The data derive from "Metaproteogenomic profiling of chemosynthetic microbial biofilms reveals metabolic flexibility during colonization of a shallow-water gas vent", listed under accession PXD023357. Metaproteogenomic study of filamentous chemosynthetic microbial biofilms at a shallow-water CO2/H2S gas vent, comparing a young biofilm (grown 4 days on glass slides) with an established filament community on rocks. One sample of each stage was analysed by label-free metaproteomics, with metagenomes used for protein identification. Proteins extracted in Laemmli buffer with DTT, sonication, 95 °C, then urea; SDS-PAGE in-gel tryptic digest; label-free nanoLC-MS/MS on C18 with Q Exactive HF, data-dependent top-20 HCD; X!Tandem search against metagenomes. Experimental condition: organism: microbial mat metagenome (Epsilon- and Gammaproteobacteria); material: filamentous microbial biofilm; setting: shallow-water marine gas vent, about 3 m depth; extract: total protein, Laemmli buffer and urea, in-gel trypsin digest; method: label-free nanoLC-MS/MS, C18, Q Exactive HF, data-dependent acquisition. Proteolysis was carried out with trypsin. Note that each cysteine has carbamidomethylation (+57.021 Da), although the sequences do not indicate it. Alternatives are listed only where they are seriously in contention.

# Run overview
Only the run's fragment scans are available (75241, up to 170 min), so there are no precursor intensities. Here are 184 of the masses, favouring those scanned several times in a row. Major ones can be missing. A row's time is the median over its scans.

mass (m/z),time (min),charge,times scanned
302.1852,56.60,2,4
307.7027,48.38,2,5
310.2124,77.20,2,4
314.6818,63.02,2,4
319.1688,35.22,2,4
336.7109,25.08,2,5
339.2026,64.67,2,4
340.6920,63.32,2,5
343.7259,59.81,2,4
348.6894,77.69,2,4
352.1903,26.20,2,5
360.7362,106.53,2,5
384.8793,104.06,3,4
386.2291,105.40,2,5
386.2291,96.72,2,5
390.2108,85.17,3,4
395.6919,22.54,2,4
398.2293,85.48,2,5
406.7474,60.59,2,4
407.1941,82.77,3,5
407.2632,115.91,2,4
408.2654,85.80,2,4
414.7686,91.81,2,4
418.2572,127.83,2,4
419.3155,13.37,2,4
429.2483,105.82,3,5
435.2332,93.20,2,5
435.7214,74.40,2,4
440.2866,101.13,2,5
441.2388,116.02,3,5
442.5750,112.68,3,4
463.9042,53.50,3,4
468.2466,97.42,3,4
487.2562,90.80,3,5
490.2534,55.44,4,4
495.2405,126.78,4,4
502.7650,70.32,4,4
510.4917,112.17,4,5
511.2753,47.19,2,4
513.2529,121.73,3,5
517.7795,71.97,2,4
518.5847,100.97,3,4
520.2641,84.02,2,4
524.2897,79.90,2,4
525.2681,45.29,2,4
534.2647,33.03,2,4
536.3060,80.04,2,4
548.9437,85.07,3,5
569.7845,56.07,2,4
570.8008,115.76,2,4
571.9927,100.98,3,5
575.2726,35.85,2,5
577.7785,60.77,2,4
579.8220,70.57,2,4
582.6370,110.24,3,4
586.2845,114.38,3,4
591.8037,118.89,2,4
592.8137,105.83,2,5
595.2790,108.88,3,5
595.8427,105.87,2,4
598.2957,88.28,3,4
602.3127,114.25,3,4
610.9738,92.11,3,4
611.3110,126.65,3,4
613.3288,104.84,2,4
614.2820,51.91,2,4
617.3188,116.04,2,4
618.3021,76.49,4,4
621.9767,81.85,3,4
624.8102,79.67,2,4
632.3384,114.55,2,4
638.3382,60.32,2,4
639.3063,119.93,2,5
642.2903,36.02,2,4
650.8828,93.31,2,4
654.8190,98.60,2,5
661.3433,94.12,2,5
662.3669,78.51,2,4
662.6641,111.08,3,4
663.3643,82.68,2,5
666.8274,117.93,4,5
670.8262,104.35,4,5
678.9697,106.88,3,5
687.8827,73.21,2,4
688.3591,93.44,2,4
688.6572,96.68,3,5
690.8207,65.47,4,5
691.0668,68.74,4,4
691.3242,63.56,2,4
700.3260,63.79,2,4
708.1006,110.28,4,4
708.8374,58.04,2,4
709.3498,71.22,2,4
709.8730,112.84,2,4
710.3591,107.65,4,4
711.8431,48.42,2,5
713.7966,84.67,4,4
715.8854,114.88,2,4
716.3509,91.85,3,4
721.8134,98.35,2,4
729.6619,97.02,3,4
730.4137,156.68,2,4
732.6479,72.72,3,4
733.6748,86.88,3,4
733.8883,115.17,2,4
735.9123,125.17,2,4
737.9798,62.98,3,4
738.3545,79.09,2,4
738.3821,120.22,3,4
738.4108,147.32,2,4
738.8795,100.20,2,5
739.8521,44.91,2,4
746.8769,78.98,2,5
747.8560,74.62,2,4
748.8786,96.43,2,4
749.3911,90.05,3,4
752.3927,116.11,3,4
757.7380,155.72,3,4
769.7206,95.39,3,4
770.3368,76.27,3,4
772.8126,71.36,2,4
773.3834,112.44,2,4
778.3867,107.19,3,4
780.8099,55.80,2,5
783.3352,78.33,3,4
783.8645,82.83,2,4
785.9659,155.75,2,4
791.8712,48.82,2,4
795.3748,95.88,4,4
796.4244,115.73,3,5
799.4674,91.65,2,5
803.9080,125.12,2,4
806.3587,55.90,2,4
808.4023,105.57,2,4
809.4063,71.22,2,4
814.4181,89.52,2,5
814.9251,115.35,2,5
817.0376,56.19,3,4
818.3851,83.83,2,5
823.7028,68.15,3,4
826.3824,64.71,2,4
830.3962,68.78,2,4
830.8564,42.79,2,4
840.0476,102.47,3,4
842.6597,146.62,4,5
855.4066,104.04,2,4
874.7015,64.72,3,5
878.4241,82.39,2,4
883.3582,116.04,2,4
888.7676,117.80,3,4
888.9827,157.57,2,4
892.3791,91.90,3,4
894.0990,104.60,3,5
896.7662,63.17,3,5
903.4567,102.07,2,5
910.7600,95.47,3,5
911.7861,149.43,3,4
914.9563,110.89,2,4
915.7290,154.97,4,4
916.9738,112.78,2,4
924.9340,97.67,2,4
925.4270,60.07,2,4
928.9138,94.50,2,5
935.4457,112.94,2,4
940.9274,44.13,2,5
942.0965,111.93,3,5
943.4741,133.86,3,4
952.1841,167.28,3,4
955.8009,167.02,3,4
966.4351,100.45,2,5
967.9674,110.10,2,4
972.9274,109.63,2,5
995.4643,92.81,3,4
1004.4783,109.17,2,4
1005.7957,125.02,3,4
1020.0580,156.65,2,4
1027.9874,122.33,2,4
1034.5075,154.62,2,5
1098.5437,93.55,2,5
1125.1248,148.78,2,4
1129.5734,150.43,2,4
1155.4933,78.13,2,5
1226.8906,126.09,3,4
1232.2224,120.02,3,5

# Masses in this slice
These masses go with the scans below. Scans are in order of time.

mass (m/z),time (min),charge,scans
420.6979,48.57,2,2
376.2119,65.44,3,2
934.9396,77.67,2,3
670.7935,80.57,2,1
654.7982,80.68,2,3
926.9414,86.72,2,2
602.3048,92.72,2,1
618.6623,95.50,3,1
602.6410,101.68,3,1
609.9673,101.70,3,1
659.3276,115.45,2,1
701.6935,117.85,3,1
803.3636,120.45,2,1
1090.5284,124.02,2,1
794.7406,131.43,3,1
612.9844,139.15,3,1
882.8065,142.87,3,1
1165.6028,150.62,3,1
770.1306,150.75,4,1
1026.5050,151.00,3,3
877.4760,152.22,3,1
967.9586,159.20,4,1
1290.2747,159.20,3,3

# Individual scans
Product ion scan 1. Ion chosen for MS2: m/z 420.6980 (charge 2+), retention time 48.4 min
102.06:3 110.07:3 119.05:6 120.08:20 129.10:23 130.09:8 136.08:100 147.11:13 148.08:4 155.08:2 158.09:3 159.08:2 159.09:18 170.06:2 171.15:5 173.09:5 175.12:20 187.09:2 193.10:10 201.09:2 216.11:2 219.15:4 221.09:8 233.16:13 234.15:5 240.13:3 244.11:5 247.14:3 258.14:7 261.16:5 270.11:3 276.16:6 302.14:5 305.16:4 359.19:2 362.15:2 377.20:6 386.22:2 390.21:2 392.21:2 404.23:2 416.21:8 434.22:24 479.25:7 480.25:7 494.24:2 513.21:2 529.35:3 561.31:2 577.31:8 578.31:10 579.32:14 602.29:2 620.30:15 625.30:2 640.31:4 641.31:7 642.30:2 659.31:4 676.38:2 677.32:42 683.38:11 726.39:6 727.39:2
Match: YGWGTEK
Confidence: highly likely, 95%
Next best: -
Fragment annotation:
- immonium E, 102.06
- y1-H2O+, 129.10
- y1-NH3+, 130.09
- immonium Y, 136.08
- y1+, 147.11
- int. GT, 159.08
- immonium W, 159.09
- a2+, 193.10
- int. GW-CO, 216.11
- b2+, 221.09
- int. GW, 244.11
- y2-H2O+, 258.14
- y2+, 276.16
- y5-NH3++, 302.14
- y3-H2O+, 359.19
- y3+, 377.20
- y4-H2O+, 416.21
- y4+, 434.22
- y5-H2O+, 602.29
- y5+, 620.30
- y6-H2O+, 659.31
- y6+, 677.32

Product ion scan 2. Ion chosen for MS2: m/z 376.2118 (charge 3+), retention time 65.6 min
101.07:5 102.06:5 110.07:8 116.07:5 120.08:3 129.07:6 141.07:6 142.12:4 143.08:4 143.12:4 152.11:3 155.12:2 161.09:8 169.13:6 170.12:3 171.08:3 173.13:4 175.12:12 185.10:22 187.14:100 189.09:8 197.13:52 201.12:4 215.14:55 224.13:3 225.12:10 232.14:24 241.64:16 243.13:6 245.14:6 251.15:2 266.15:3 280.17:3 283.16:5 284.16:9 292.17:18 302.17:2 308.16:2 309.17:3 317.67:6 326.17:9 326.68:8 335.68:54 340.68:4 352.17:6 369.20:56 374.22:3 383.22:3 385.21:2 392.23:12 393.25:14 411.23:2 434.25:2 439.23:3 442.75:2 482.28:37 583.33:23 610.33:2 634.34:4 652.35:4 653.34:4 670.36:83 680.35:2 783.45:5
Match: ELTLKGYFR
Confidence: less likely, 30%
Next best: something unlisted [more likely than not, 70%]
Fragment annotation:
- a1+, 102.06
- immonium F, 120.08
- y1+, 175.12
- a2+, 215.14
- b2-H2O+, 225.12
- b2+, 243.13
- b3-H2O+, 326.17
- y5++, 335.68
- y6++, 392.23
- y7++, 442.75
- y5-NH3+, 653.34
- y5+, 670.36
- y6+, 783.45

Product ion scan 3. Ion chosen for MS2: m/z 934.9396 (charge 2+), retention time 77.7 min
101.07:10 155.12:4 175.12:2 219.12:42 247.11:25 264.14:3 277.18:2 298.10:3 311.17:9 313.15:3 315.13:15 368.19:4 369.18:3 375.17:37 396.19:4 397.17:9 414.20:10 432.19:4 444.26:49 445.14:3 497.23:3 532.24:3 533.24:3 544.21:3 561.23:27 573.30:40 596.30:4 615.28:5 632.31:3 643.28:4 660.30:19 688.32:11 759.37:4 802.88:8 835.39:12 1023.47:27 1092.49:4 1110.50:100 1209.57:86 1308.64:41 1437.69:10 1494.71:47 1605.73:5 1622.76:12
Match: M[Oxidation]VQGEVVSSTFDEPATR
Confidence: almost certain, 99%
Next best: -
Fragment annotation:
- immonium Q, 101.07
- y1+, 175.12
- a2+, 219.12
- b2+, 247.11
- b3-CH4SO+, 311.17
- int. QGE, 315.13
- b4-CH4SO+, 368.19
- b3+, 375.17
- int. VQGE, 414.20
- b4+, 432.19
- y4+, 444.26
- b5-CH4SO+, 497.23
- a5+, 533.24
- b5-NH3+, 544.21
- b5+, 561.23
- y5+, 573.30
- b6-CH4SO+, 596.30
- a6+, 632.31
- b6-NH3+, 643.28
- b6+, 660.30
- y6+, 688.32
- b7+, 759.37
- y15-H2O++, 802.88
- y7+, 835.39
- y9+, 1023.47
- y10-H2O+, 1092.49
- y10+, 1110.50
- y11+, 1209.57
- y12+, 1308.64
- y13+, 1437.69
- y14+, 1494.71
- y15-NH3+, 1605.73
- y15+, 1622.76

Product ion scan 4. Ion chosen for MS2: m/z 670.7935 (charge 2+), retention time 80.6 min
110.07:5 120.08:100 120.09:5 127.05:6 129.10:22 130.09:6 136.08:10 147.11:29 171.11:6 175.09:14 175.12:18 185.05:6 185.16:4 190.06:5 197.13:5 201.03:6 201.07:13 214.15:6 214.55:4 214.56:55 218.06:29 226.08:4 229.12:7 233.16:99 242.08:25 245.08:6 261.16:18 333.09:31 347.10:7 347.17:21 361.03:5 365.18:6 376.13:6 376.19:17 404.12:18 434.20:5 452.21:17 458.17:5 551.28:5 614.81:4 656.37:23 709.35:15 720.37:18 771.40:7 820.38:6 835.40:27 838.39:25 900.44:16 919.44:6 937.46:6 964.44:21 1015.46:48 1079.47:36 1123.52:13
Match: GCDAVESAVSW[Dioxidation]K
Confidence: highly likely, 90%
Next best: -
Fragment annotation:
- y1-H2O+, 129.10
- y1-NH3+, 130.09
- y1+, 147.11
- a2+, 190.06
- b2+, 218.06
- b3+, 333.09
- int. CDA, 347.10
- y2-H2O+, 347.17
- y2+, 365.18
- a4+, 376.13
- b4+, 404.12
- y3-H2O+, 434.20
- y3+, 452.21
- y4+, 551.28
- y6+, 709.35
- y7-H2O+, 820.38
- y7+, 838.39
- y8-H2O+, 919.44
- y8+, 937.46
- y10+, 1123.52

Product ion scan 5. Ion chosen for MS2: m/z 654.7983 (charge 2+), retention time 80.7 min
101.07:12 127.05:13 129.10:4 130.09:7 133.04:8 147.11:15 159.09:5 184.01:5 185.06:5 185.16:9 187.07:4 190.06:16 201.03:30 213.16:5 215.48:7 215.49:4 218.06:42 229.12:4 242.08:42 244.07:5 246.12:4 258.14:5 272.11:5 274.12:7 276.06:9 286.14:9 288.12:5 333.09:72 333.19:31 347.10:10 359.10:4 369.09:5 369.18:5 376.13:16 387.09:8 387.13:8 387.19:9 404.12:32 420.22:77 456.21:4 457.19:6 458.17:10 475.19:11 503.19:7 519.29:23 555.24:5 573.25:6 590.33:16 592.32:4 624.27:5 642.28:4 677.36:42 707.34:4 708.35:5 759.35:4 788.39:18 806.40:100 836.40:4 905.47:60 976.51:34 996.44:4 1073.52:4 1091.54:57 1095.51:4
Relative to scan 4, this peptide measures about 31.99 Da lighter. Shared peaks include scan 4's b2+, b3+, b4+ and y1+. Shifted by that mass: scan 4's y2+ to 333.19, y3+ to 420.22, y4+ to 519.29, y6+ to 677.36, y7+ to 806.40.
Match: GCDAVESAVSWK
Confidence: almost certain, 99%
Next best: -
Fragment annotation:
- y1-H2O+, 129.10
- y1-NH3+, 130.09
- immonium C(cam), 133.04
- y1+, 147.11
- immonium W, 159.09
- int. DA, 187.07
- a2+, 190.06
- b2+, 218.06
- int. VE, 229.12
- int. SW-CO, 246.12
- int. SAV, 258.14
- int. SW, 274.12
- int. CD, 276.06
- int. DAV, 286.14
- int. ESA, 288.12
- b3+, 333.09
- y2+, 333.19
- int. CDA, 347.10
- a4+, 376.13
- int. AVES, 387.19
- b4+, 404.12
- y3+, 420.22
- a5+, 475.19
- b5+, 503.19
- y4+, 519.29
- y5+, 590.33
- y6+, 677.36
- y7-H2O+, 788.39
- y7+, 806.40
- y8+, 905.47
- y9+, 976.51
- y10-H2O+, 1073.52
- y10+, 1091.54

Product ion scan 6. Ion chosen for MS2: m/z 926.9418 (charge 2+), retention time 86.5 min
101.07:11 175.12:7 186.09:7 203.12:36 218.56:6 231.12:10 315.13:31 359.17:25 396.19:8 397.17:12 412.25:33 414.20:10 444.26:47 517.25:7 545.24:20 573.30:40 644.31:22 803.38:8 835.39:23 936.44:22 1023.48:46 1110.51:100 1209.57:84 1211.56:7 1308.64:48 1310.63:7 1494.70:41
Relative to scan 3, this peptide measures about 16.00 Da lighter. Recurring here: that scan's y4+, y5+, y7+, y9+, y10+, y11+, y12+ and y14+. Shifted by that mass: that scan's b2+ to 231.12, b3+ to 359.17, b5+ to 545.24, b6+ to 644.31.
Match: MVQGEVVSSTFDEPATR
Confidence: almost certain, 99%
Next best: -
Fragment annotation:
- immonium Q, 101.07
- y1+, 175.12
- int. QG, 186.09
- a2+, 203.12
- b2+, 231.12
- int. QGE, 315.13
- b3+, 359.17
- int. VQGE, 414.20
- y4+, 444.26
- a5+, 517.25
- b5+, 545.24
- y5+, 573.30
- b6+, 644.31
- y7+, 835.39
- y8+, 936.44
- y9+, 1023.48
- y10+, 1110.51
- y11+, 1209.57
- y12+, 1308.64
- y14+, 1494.70

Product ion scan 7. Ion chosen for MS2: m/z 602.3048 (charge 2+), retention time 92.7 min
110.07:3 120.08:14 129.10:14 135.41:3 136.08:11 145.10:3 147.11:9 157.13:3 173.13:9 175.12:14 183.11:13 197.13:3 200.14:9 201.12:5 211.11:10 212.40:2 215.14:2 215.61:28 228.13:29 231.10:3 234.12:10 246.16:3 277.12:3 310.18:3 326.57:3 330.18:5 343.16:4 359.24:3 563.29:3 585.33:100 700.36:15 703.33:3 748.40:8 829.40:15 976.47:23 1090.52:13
Match: none found

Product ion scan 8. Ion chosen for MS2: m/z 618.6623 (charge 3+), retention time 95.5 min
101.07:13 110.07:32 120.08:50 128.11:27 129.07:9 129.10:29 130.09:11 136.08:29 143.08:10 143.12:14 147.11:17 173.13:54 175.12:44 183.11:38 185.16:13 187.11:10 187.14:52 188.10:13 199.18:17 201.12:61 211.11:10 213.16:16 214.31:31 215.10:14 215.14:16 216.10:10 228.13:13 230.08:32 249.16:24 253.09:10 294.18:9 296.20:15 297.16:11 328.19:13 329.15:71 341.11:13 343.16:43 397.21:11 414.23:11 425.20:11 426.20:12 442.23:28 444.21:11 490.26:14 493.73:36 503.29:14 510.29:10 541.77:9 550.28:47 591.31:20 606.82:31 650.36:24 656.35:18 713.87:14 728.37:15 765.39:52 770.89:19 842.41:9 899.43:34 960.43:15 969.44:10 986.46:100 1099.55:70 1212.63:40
Match: VTINDVIISGNHTTVDR
Confidence: almost certain, 99%
Next best: -
Fragment annotation:
- immonium H, 110.07
- a2+, 173.13
- y1+, 175.12
- b2-H2O+, 183.11
- int. VI-CO, 185.16
- int. DV-CO, 187.11
- int. TI-CO, 187.14
- b2+, 201.12
- int. VI, 213.16
- int. DV, 215.10
- int. TI, 215.14
- int. IN, 228.13
- int. ND, 230.08
- b3-H2O+, 296.20
- int. DVI, 328.19
- int. NDV, 329.15
- int. IND, 343.16
- int. INDV, 442.23
- int. TIND, 444.21
- y4+, 490.26
- y9++, 493.73
- y10-NH3++, 541.77
- y10++, 550.28
- y5+, 591.31
- y11++, 606.82
- y12++, 656.35
- y13++, 713.87
- y6+, 728.37
- y14++, 770.89
- y7+, 842.41
- y8+, 899.43
- y9-NH3+, 969.44
- y9+, 986.46
- y10+, 1099.55
- y11+, 1212.63

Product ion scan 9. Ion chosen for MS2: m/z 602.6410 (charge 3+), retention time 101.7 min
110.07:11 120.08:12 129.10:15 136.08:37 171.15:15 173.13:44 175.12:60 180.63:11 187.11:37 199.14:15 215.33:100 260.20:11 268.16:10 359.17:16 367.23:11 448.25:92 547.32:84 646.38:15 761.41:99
Match: VVCVGGGDTSIDVVSVSR
Confidence: highly likely, 90%
Next best: -
Fragment annotation:
- a2+, 171.15
- y1+, 175.12
- int. VS, 187.11
- b2+, 199.14
- b3+, 359.17
- y4+, 448.25
- y5+, 547.32
- y6+, 646.38
- y7+, 761.41

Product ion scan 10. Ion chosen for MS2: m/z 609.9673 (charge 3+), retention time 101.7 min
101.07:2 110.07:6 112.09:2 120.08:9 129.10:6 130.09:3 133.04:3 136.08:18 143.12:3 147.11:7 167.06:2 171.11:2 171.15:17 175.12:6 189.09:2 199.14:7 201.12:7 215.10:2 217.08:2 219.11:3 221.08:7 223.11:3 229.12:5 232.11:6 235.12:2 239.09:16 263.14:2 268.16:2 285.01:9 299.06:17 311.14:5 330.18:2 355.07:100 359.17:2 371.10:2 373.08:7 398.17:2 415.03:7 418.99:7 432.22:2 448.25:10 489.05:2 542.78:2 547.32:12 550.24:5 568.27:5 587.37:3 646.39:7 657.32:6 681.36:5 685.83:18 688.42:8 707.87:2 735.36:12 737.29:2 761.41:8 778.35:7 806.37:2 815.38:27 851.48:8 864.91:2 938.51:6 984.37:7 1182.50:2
Compared with scan 9, the neutral mass is about 21.98 Da heavier. Shared peaks include that scan's b2+, b3+, y1+, y4+, y5+, y6+ and y7+.
Match: VVCVGGGDTSIDVVSVSR with a sodium ion in place of a proton (+21.982 Da) (unlocalised)
Confidence: highly likely, 90%
Next best: -
Fragment annotation:
- immonium R-NH3, 112.09
- immonium C(cam), 133.04
- a2+, 171.15
- y1+, 175.12
- b2+, 199.14
- b3+, 359.17
- y4+, 448.25
- y5+, 547.32
- y6+, 646.39
- y13++, 657.32
- y14++, 685.83
- y15++, 735.36
- y7+, 761.41
- y16-H2O++, 806.37
- y16++, 815.38
- y17++, 864.91
- b12+, 1182.50

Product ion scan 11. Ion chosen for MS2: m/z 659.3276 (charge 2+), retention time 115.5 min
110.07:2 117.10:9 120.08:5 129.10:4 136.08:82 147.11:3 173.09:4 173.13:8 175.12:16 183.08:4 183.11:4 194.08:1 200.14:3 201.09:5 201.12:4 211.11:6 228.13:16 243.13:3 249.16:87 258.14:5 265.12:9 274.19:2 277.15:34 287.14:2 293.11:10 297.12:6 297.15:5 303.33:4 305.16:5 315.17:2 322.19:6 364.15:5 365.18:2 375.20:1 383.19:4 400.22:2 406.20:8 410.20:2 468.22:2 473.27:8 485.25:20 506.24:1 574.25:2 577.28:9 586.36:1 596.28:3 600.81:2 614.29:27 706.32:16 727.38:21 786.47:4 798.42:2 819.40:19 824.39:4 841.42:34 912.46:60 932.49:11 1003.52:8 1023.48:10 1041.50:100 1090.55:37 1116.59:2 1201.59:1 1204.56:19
Match: LYEANLEYFR
Confidence: almost certain, 99%
Next best: -
Fragment annotation:
- immonium F, 120.08
- immonium Y, 136.08
- int. EA-CO, 173.09
- y1+, 175.12
- int. EA-H2O, 183.08
- int. NL-CO, 200.14
- int. EA, 201.09
- int. NL, 228.13
- int. LE, 243.13
- a2+, 249.16
- int. YE-CO, 265.12
- b2+, 277.15
- int. YE, 293.11
- y2-NH3+, 305.16
- y2+, 322.19
- int. YEA, 364.15
- b3+, 406.20
- y3-NH3+, 468.22
- y3+, 485.25
- b5-NH3+, 574.25
- y4-H2O+, 596.28
- y4+, 614.29
- y5+, 727.38
- y6-NH3+, 824.39
- y6+, 841.42
- y7+, 912.46
- y8-H2O+, 1023.48
- y8+, 1041.50
- y9+, 1204.56

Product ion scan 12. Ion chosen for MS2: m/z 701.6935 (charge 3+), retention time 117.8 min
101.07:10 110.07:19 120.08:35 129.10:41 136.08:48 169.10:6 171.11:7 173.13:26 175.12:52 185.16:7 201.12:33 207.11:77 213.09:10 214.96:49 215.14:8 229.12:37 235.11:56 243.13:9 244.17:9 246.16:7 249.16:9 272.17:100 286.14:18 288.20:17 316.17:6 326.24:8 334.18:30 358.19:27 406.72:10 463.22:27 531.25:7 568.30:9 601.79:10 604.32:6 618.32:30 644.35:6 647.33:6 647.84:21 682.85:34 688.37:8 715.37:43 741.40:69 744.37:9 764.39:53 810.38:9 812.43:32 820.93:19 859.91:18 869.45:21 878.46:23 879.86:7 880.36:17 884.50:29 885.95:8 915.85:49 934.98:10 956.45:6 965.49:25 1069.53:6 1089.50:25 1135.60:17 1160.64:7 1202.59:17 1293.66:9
Match: SFVEIYASAGLSHPNQLNR
Confidence: almost certain, 99%
Next best: -
Fragment annotation:
- immonium Q, 101.07
- immonium H, 110.07
- immonium F, 120.08
- immonium Y, 136.08
- int. GL, 171.11
- int. LS-CO, 173.13
- y1+, 175.12
- int. LS, 201.12
- a2+, 207.11
- int. EI-CO, 215.14
- int. VE, 229.12
- b2+, 235.11
- int. EI, 243.13
- b3-H2O+, 316.17
- b3+, 334.18
- b4+, 463.22
- y10++, 568.30
- y5+, 644.35
- y12++, 647.33
- y13++, 682.85
- y6+, 741.40
- y14++, 764.39
- y15++, 820.93
- y7+, 878.46
- y17++, 934.98
- y8+, 965.49
- y10+, 1135.60
- y12+, 1293.66

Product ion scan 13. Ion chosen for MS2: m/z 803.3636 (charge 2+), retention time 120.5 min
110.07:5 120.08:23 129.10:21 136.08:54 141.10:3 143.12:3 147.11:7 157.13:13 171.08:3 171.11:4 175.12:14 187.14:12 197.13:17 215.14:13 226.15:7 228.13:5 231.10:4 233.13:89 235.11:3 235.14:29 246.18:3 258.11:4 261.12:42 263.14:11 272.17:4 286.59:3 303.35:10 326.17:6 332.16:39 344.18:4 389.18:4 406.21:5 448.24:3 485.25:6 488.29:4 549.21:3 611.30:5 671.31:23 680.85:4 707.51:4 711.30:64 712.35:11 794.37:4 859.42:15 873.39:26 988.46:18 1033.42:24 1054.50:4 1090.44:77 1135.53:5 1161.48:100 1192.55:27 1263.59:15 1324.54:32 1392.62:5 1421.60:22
Match: LAPYAGCAMGEYFR
Confidence: highly likely, 85%
Next best: IAPYAGCAMGEYFR [less likely, 15%]
The sequence fits with Ile and with Leu.
Fragment annotation under the best match:
- immonium F, 120.08
- immonium Y, 136.08
- a2+, 157.13
- y1+, 175.12
- int. PY-CO, 233.13
- int. YA, 235.11
- int. PY, 261.12
- int. APY, 332.16
- int. PYAG, 389.18
- y3+, 485.25
- int. PYAGC, 549.21
- y5+, 671.31
- y12++, 711.30
- y7+, 873.39
- y8+, 1033.42
- y9+, 1090.44
- y10+, 1161.48
- y11+, 1324.54
- y12+, 1421.60

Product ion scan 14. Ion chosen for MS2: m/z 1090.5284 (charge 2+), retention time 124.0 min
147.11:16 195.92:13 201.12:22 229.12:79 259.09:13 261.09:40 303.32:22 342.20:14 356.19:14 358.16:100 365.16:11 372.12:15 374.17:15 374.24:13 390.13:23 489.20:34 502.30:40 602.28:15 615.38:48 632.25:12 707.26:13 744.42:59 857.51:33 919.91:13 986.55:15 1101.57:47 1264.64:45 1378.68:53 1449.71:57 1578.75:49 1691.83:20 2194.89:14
Match: unassigned

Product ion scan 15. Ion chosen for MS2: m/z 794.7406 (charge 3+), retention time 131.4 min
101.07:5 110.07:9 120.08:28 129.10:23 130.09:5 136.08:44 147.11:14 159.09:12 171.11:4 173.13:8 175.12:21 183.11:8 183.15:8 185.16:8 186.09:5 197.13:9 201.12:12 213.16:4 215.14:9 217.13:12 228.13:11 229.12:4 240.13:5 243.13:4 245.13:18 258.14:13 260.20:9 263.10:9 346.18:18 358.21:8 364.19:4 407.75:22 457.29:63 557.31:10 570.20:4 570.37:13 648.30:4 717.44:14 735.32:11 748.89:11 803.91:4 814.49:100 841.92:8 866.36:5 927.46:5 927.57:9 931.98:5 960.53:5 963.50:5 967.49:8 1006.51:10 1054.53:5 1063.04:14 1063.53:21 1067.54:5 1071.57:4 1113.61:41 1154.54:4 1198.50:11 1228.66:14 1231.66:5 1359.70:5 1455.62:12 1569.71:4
Match: SGINSLQWHMGEDIPFIPGKR
Confidence: almost certain, 99%
Next best: -
Fragment annotation:
- immonium Q, 101.07
- immonium H, 110.07
- immonium F, 120.08
- immonium W, 159.09
- int. GI, 171.11
- int. SL-CO, 173.13
- y1+, 175.12
- int. SL-H2O, 183.11
- int. SL, 201.12
- int. PF-CO, 217.13
- int. IN, 228.13
- int. DI, 229.12
- b3-H2O+, 240.13
- int. PF, 245.13
- b3+, 258.14
- int. IPF, 358.21
- y7++, 407.75
- y4+, 457.29
- y5+, 570.37
- y6+, 717.44
- y13++, 748.89
- y7+, 814.49
- y14++, 841.92
- y8+, 927.57
- y18-NH3++, 1054.53
- y18++, 1063.04
- y18++ isotope, 1063.53
- b10+, 1154.54
- y11+, 1228.66
- y12+, 1359.70
- b13+, 1455.62

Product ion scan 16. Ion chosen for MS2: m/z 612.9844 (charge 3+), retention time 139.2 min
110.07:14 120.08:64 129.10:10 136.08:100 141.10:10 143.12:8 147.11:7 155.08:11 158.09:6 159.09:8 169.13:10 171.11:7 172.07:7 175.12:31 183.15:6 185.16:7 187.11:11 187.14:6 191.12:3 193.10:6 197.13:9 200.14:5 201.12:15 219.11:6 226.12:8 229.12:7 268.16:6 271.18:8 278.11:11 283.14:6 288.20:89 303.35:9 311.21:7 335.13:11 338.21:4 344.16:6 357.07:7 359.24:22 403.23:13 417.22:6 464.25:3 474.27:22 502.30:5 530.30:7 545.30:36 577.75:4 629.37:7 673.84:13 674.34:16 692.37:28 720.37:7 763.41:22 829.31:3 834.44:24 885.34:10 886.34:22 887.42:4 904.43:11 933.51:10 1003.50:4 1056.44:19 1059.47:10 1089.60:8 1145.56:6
Match: NGYLYHGVVAAFADALR
Confidence: almost certain, 99%
Next best: -
Fragment annotation:
- immonium H, 110.07
- immonium F, 120.08
- immonium Y, 136.08
- int. VA-CO, 143.12
- y1-NH3+, 158.09
- int. VA, 171.11
- b2+, 172.07
- y1+, 175.12
- int. AF-CO, 191.12
- int. AF, 219.11
- y2-NH3+, 271.18
- y2+, 288.20
- b3+, 335.13
- y3+, 359.24
- y4+, 474.27
- y5+, 545.30
- y6+, 692.37
- y7+, 763.41
- y8+, 834.44
- b8+, 904.43
- y9+, 933.51
- b9+, 1003.50
- y11+, 1089.60
- b11+, 1145.56

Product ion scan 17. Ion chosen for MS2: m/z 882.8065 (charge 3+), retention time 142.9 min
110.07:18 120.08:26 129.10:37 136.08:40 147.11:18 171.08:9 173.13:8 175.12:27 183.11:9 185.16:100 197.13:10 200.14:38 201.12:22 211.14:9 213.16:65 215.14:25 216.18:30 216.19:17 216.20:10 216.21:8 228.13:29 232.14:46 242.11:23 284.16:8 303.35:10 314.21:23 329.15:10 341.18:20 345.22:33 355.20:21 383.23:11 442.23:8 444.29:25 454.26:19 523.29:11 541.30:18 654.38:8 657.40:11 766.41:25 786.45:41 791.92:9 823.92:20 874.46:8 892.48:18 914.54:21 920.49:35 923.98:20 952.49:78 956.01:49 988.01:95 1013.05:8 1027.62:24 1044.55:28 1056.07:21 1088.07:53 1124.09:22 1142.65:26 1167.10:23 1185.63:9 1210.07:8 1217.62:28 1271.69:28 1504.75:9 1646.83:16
Match: VLTSASIAGTVDM[Oxidation]LEDLKENVVIGR
Confidence: almost certain, 99%
Next best: -
Fragment annotation:
- int. SI-CO, 173.13
- y1+, 175.12
- int. SI-H2O, 183.11
- a2+, 185.16
- int. LT-H2O, 197.13
- int. SI, 201.12
- b2+, 213.16
- int. LT, 215.14
- y2+, 232.14
- b3+, 314.21
- y3+, 345.22
- b4-H2O+, 383.23
- int. ENVV, 442.23
- y4+, 444.29
- b5-H2O+, 454.26
- b6-H2O+, 541.30
- b7-H2O+, 654.38
- y6+, 657.40
- y13++, 766.41
- y7+, 786.45
- y14-CH4SO++, 791.92
- y14++, 823.92
- y8+, 914.54
- y17-CH4SO++, 920.49
- y16++, 923.98
- y17++, 952.49
- y18-CH4SO++, 956.01
- y18++, 988.01
- y9+, 1027.62
- y19++, 1044.55
- y20-CH4SO++, 1056.07
- y20++, 1088.07
- y10+, 1142.65
- y22++, 1167.10
- y23++, 1217.62
- y11+, 1271.69
- b15+, 1504.75
- y14+, 1646.83

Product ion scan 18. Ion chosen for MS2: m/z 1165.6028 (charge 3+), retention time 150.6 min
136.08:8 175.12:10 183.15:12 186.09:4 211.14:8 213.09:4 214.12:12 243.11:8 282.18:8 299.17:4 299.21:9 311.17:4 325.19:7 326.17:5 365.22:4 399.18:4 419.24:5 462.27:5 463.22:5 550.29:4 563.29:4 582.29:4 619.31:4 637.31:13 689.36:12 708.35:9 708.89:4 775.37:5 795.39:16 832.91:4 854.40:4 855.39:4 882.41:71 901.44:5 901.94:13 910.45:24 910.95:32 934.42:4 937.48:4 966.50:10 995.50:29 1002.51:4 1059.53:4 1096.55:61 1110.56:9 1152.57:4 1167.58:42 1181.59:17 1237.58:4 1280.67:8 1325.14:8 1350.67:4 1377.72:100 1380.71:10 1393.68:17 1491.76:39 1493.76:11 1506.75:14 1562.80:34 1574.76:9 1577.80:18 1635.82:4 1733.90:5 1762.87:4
Match: GVGLYEPIHGSAPDIAGQGIANPLATISSASMMLR
Confidence: almost certain, 99%
Next best: -
Fragment annotation:
- immonium Y, 136.08
- y1+, 175.12
- int. PI-CO, 183.15
- int. GQ, 186.09
- int. PI, 211.14
- int. PD, 213.09
- b3+, 214.12
- int. GQG, 243.11
- int. PLA, 282.18
- int. QGI, 299.17
- int. NPL, 325.19
- int. PDI, 326.17
- y3+, 419.24
- int. GLYE, 463.22
- y4+, 550.29
- int. PIHGSA, 563.29
- int. PDIAGQ, 582.29
- b6+, 619.31
- y5+, 637.31
- y13++, 689.36
- y6+, 708.35
- y7+, 795.39
- y8+, 882.41
- b19-H2O++, 901.44
- b19-NH3++, 901.94
- b19++, 910.45
- b19++ isotope, 910.95
- b9+, 966.50
- y9+, 995.50
- b21++, 1002.51
- b22++, 1059.53
- y10+, 1096.55
- b11+, 1110.56
- y11+, 1167.58
- b12+, 1181.59
- y12+, 1280.67
- y13+, 1377.72
- b14+, 1393.68
- y14+, 1491.76
- b15+, 1506.75
- y15+, 1562.80
- b16+, 1577.80
- b18+, 1762.87

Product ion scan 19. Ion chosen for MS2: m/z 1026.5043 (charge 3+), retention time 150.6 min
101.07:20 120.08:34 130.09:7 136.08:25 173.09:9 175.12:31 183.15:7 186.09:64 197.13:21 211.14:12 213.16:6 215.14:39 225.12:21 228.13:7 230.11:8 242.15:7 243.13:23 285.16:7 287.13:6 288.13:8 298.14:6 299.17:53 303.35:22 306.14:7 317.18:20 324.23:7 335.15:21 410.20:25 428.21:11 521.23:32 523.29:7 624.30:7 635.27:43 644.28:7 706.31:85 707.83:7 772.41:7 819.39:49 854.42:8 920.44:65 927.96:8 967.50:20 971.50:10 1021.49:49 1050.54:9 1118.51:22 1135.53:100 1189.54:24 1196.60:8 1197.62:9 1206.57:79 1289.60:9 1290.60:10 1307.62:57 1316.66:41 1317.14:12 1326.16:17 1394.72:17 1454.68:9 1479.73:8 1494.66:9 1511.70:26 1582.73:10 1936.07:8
Match: ELGQPIIMHDFLTAGFTANTTLANWCR
Confidence: almost certain, 99%
Next best: -
Fragment annotation:
- immonium Q, 101.07
- immonium F, 120.08
- int. TA, 173.09
- y1+, 175.12
- int. PI-CO, 183.15
- int. GQ, 186.09
- int. PI, 211.14
- a2+, 215.14
- b2-H2O+, 225.12
- int. TAG, 230.11
- b2+, 243.13
- int. TAN, 287.13
- int. GFT-H2O, 288.13
- int. LGQ, 299.17
- int. GFT, 306.14
- int. PII, 324.23
- y2+, 335.15
- y6++, 410.20
- b4+, 428.21
- y3+, 521.23
- y4+, 635.27
- y5+, 706.31
- y6+, 819.39
- y7+, 920.44
- b17-NH3++, 927.96
- y8+, 1021.49
- y9-NH3+, 1118.51
- y9+, 1135.53
- y10-NH3+, 1189.54
- y10+, 1206.57
- y11-H2O+, 1289.60
- y11-NH3+, 1290.60
- y11+, 1307.62
- y23-NH3++, 1317.14
- b12+, 1394.72
- y12+, 1454.68
- y13-NH3+, 1494.66
- y13+, 1511.70
- y14+, 1582.73

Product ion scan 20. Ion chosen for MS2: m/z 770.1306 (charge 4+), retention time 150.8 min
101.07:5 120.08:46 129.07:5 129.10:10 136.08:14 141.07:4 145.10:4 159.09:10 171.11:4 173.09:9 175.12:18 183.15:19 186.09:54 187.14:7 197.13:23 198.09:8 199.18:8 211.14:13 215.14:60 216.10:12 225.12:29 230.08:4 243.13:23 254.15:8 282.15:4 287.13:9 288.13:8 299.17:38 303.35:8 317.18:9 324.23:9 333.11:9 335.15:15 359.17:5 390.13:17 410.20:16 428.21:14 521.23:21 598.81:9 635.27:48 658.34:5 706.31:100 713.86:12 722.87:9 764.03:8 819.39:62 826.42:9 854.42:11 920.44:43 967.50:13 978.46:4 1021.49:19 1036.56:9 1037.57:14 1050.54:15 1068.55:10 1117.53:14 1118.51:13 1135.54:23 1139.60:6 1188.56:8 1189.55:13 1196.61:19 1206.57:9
Same neutral mass as scan 19, in a different charge state and at about the same time. The peaks in common include scan 19's y4+, y5+, y6+, y6++, y7+, y8+, y9+ and y10+.
Match: ELGQPIIMHDFLTAGFTANTTLANWCR
Confidence: highly likely, 90%
Next best: -
Fragment annotation:
- immonium Q, 101.07
- immonium F, 120.08
- int. AG, 129.07
- int. TA-CO, 145.10
- immonium W, 159.09
- int. LG, 171.11
- int. TA, 173.09
- y1+, 175.12
- int. PI-CO, 183.15
- int. GQ, 186.09
- int. NT-H2O, 198.09
- int. PI, 211.14
- a2+, 215.14
- int. NT, 216.10
- b2-H2O+, 225.12
- b2+, 243.13
- b3-H2O+, 282.15
- int. TAN, 287.13
- int. LGQ, 299.17
- int. PII, 324.23
- y2+, 335.15
- y6++, 410.20
- b4+, 428.21
- y3+, 521.23
- y4+, 635.27
- y5+, 706.31
- y6+, 819.39
- y7+, 920.44
- y8+, 1021.49
- b10-NH3+, 1117.53
- y9-NH3+, 1118.51
- y9+, 1135.54
- y10-H2O+, 1188.56
- y10-NH3+, 1189.55
- y10+, 1206.57

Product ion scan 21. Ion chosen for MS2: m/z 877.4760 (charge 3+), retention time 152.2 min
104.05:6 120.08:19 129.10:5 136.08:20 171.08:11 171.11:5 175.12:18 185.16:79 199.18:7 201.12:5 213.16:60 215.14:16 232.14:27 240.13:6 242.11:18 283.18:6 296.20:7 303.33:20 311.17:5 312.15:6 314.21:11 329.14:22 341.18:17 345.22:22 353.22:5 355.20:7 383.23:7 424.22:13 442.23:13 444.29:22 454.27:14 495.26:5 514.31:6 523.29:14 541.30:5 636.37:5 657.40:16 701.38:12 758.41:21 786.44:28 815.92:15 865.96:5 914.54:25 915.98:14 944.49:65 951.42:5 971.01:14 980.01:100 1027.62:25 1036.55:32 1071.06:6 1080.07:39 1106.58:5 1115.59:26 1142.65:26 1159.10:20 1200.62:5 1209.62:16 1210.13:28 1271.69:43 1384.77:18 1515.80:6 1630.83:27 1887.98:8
Relative to scan 17, the neutral mass is about 15.99 Da lighter. The peaks in common include scan 17's y3+, y4+, y6+, y7+, y8+, y9+, y10+ and y11+. Shifted by that mass, divided by the ion's charge: that scan's y13++ to 758.41, y14+ to 1630.83, y14++ to 815.92, y16++ to 915.98, y17++ to 944.49.
Match: VLTSASIAGTVDMLEDLKENVVIGR
Confidence: almost certain, 99%
Next best: -
Fragment annotation:
- immonium M, 104.05
- int. IG, 171.11
- y1+, 175.12
- a2+, 185.16
- int. SI, 201.12
- b2+, 213.16
- int. LT, 215.14
- y2+, 232.14
- b3-H2O+, 296.20
- b3+, 314.21
- y3+, 345.22
- b4-H2O+, 383.23
- int. ENVV, 442.23
- y4+, 444.29
- b5-H2O+, 454.27
- y9++, 514.31
- b6-H2O+, 541.30
- y6+, 657.40
- y13++, 758.41
- y7+, 786.44
- y14++, 815.92
- y8+, 914.54
- y16++, 915.98
- y17++, 944.49
- y18-H2O++, 971.01
- y18++, 980.01
- y9+, 1027.62
- y19++, 1036.55
- y20-H2O++, 1071.06
- y20++, 1080.07
- y21-H2O++, 1106.58
- b12+, 1115.59
- y10+, 1142.65
- y22++, 1159.10
- y23-H2O++, 1200.62
- y23++, 1209.62
- y23++ isotope, 1210.13
- y11+, 1271.69
- y12+, 1384.77
- y13+, 1515.80
- y14+, 1630.83
- y17+, 1887.98

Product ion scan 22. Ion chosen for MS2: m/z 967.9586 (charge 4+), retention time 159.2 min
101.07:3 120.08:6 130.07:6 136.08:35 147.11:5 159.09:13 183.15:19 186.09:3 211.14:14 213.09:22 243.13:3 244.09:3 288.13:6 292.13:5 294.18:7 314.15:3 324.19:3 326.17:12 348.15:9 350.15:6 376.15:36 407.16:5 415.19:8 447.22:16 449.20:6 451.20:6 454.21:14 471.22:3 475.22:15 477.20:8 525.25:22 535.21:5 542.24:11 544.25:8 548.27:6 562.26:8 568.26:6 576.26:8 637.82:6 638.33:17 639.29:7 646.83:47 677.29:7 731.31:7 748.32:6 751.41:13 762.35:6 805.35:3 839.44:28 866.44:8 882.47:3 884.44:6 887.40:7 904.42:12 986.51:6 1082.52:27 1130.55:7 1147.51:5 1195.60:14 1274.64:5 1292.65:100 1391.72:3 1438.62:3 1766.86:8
Match: AKQYN[Deamidated]AGVQDYRQTYWQPDYVPLDTDLLACFK via the M+1 peak
Confidence: less likely, 35%
Next best: AKQ[Deamidated]YNAGVQDYRQTYWQPDYVPLDTDLLACFK via the M+1 peak [less likely, 15%]; AKQYNAGVQDYRQTYWQ[Deamidated]PDYVPLDTDLLACFK via the M+1 peak [less likely, 15%]; AKQYNAGVQ[Deamidated]DYRQTYWQPDYVPLDTDLLACFK via the M+1 peak [less likely, 10%]; something unlisted [less likely, 25%]
Fragment annotation under the best match:
- immonium Q, 101.07
- immonium F, 120.08
- immonium Y, 136.08
- y1+, 147.11
- immonium W, 159.09
- int. PL-CO, 183.15
- int. PL, 211.14
- int. PD, 213.09
- int. QD, 244.09
- int. QY, 292.13
- y2+, 294.18
- int. PLD, 326.17
- int. YW, 350.15
- int. PDY, 376.15
- int. QYN[Deamidated], 407.16
- int. TYW, 451.20
- y3+, 454.21
- int. PDYV, 475.22
- y4+, 525.25
- int. PLDTD, 542.24
- y11-H2O++, 637.82
- y5+, 638.33
- y11++, 646.83
- y6+, 751.41
- y7+, 866.44
- y9+, 1082.52
- y10+, 1195.60
- y11-H2O+, 1274.64
- y11+, 1292.65
- y12+, 1391.72
- y15+, 1766.86

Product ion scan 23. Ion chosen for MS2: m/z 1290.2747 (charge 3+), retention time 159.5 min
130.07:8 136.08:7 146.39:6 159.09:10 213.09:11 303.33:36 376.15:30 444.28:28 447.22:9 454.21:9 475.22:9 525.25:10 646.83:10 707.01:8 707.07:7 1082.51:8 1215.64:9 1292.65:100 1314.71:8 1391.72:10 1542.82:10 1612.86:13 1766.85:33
Match: AKQYN[Deamidated]AGVQDYRQTYWQPDYVPLDTDLLACFK via the M+1 peak
Confidence: less likely, 25%
Next best: AKQYNAGVQDYRQTYWQPDYVPLDTDLLACFK via the M+2 peak [less likely, 10%]; AKQ[Deamidated]YNAGVQDYRQTYWQPDYVPLDTDLLACFK via the M+1 peak [less likely, 5%]; AKQYNAGVQDYRQ[Deamidated]TYWQPDYVPLDTDLLACFK via the M+1 peak [less likely, 5%]; something unlisted [about even, 55%]
Either deamidation, or the instrument picked a heavier isotope.
Fragment annotation under the best match:
- immonium Y, 136.08
- immonium W, 159.09
- int. PD, 213.09
- int. PDY, 376.15
- y3+, 454.21
- int. PDYV, 475.22
- y4+, 525.25
- y11++, 646.83
- y9+, 1082.51
- y11+, 1292.65
- y12+, 1391.72
- y15+, 1766.85

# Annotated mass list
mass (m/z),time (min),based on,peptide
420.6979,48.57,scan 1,YGWGTEK
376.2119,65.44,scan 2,ELTLKGYFR (only a guess)
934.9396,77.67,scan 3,M[Oxidation]VQGEVVSSTFDEPATR
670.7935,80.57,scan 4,GCDAVESAVSW[Dioxidation]K
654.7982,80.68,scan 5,GCDAVESAVSWK
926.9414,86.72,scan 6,MVQGEVVSSTFDEPATR
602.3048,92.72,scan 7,unassigned
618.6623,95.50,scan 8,VTINDVIISGNHTTVDR
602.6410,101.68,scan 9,VVCVGGGDTSIDVVSVSR
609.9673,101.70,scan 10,"VVCVGGGDTSIDVVSVSR and a sodium ion in place of a proton (+21.982 Da), position not fixed by the fragments"
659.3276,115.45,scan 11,LYEANLEYFR
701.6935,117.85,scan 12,SFVEIYASAGLSHPNQLNR
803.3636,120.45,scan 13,LAPYAGCAMGEYFR
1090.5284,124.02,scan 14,unassigned
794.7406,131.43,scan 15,SGINSLQWHMGEDIPFIPGKR
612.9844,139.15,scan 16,NGYLYHGVVAAFADALR
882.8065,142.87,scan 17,VLTSASIAGTVDM[Oxidation]LEDLKENVVIGR
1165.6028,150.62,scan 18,GVGLYEPIHGSAPDIAGQGIANPLATISSASMMLR
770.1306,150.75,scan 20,ELGQPIIMHDFLTAGFTANTTLANWCR
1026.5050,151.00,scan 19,ELGQPIIMHDFLTAGFTANTTLANWCR
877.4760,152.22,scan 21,VLTSASIAGTVDMLEDLKENVVIGR
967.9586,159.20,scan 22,AKQYN[Deamidated]AGVQDYRQTYWQPDYVPLDTDLLACFK via the M+1 peak (only a guess)
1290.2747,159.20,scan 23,AKQYN[Deamidated]AGVQDYRQTYWQPDYVPLDTDLLACFK via the M+1 peak (only a guess)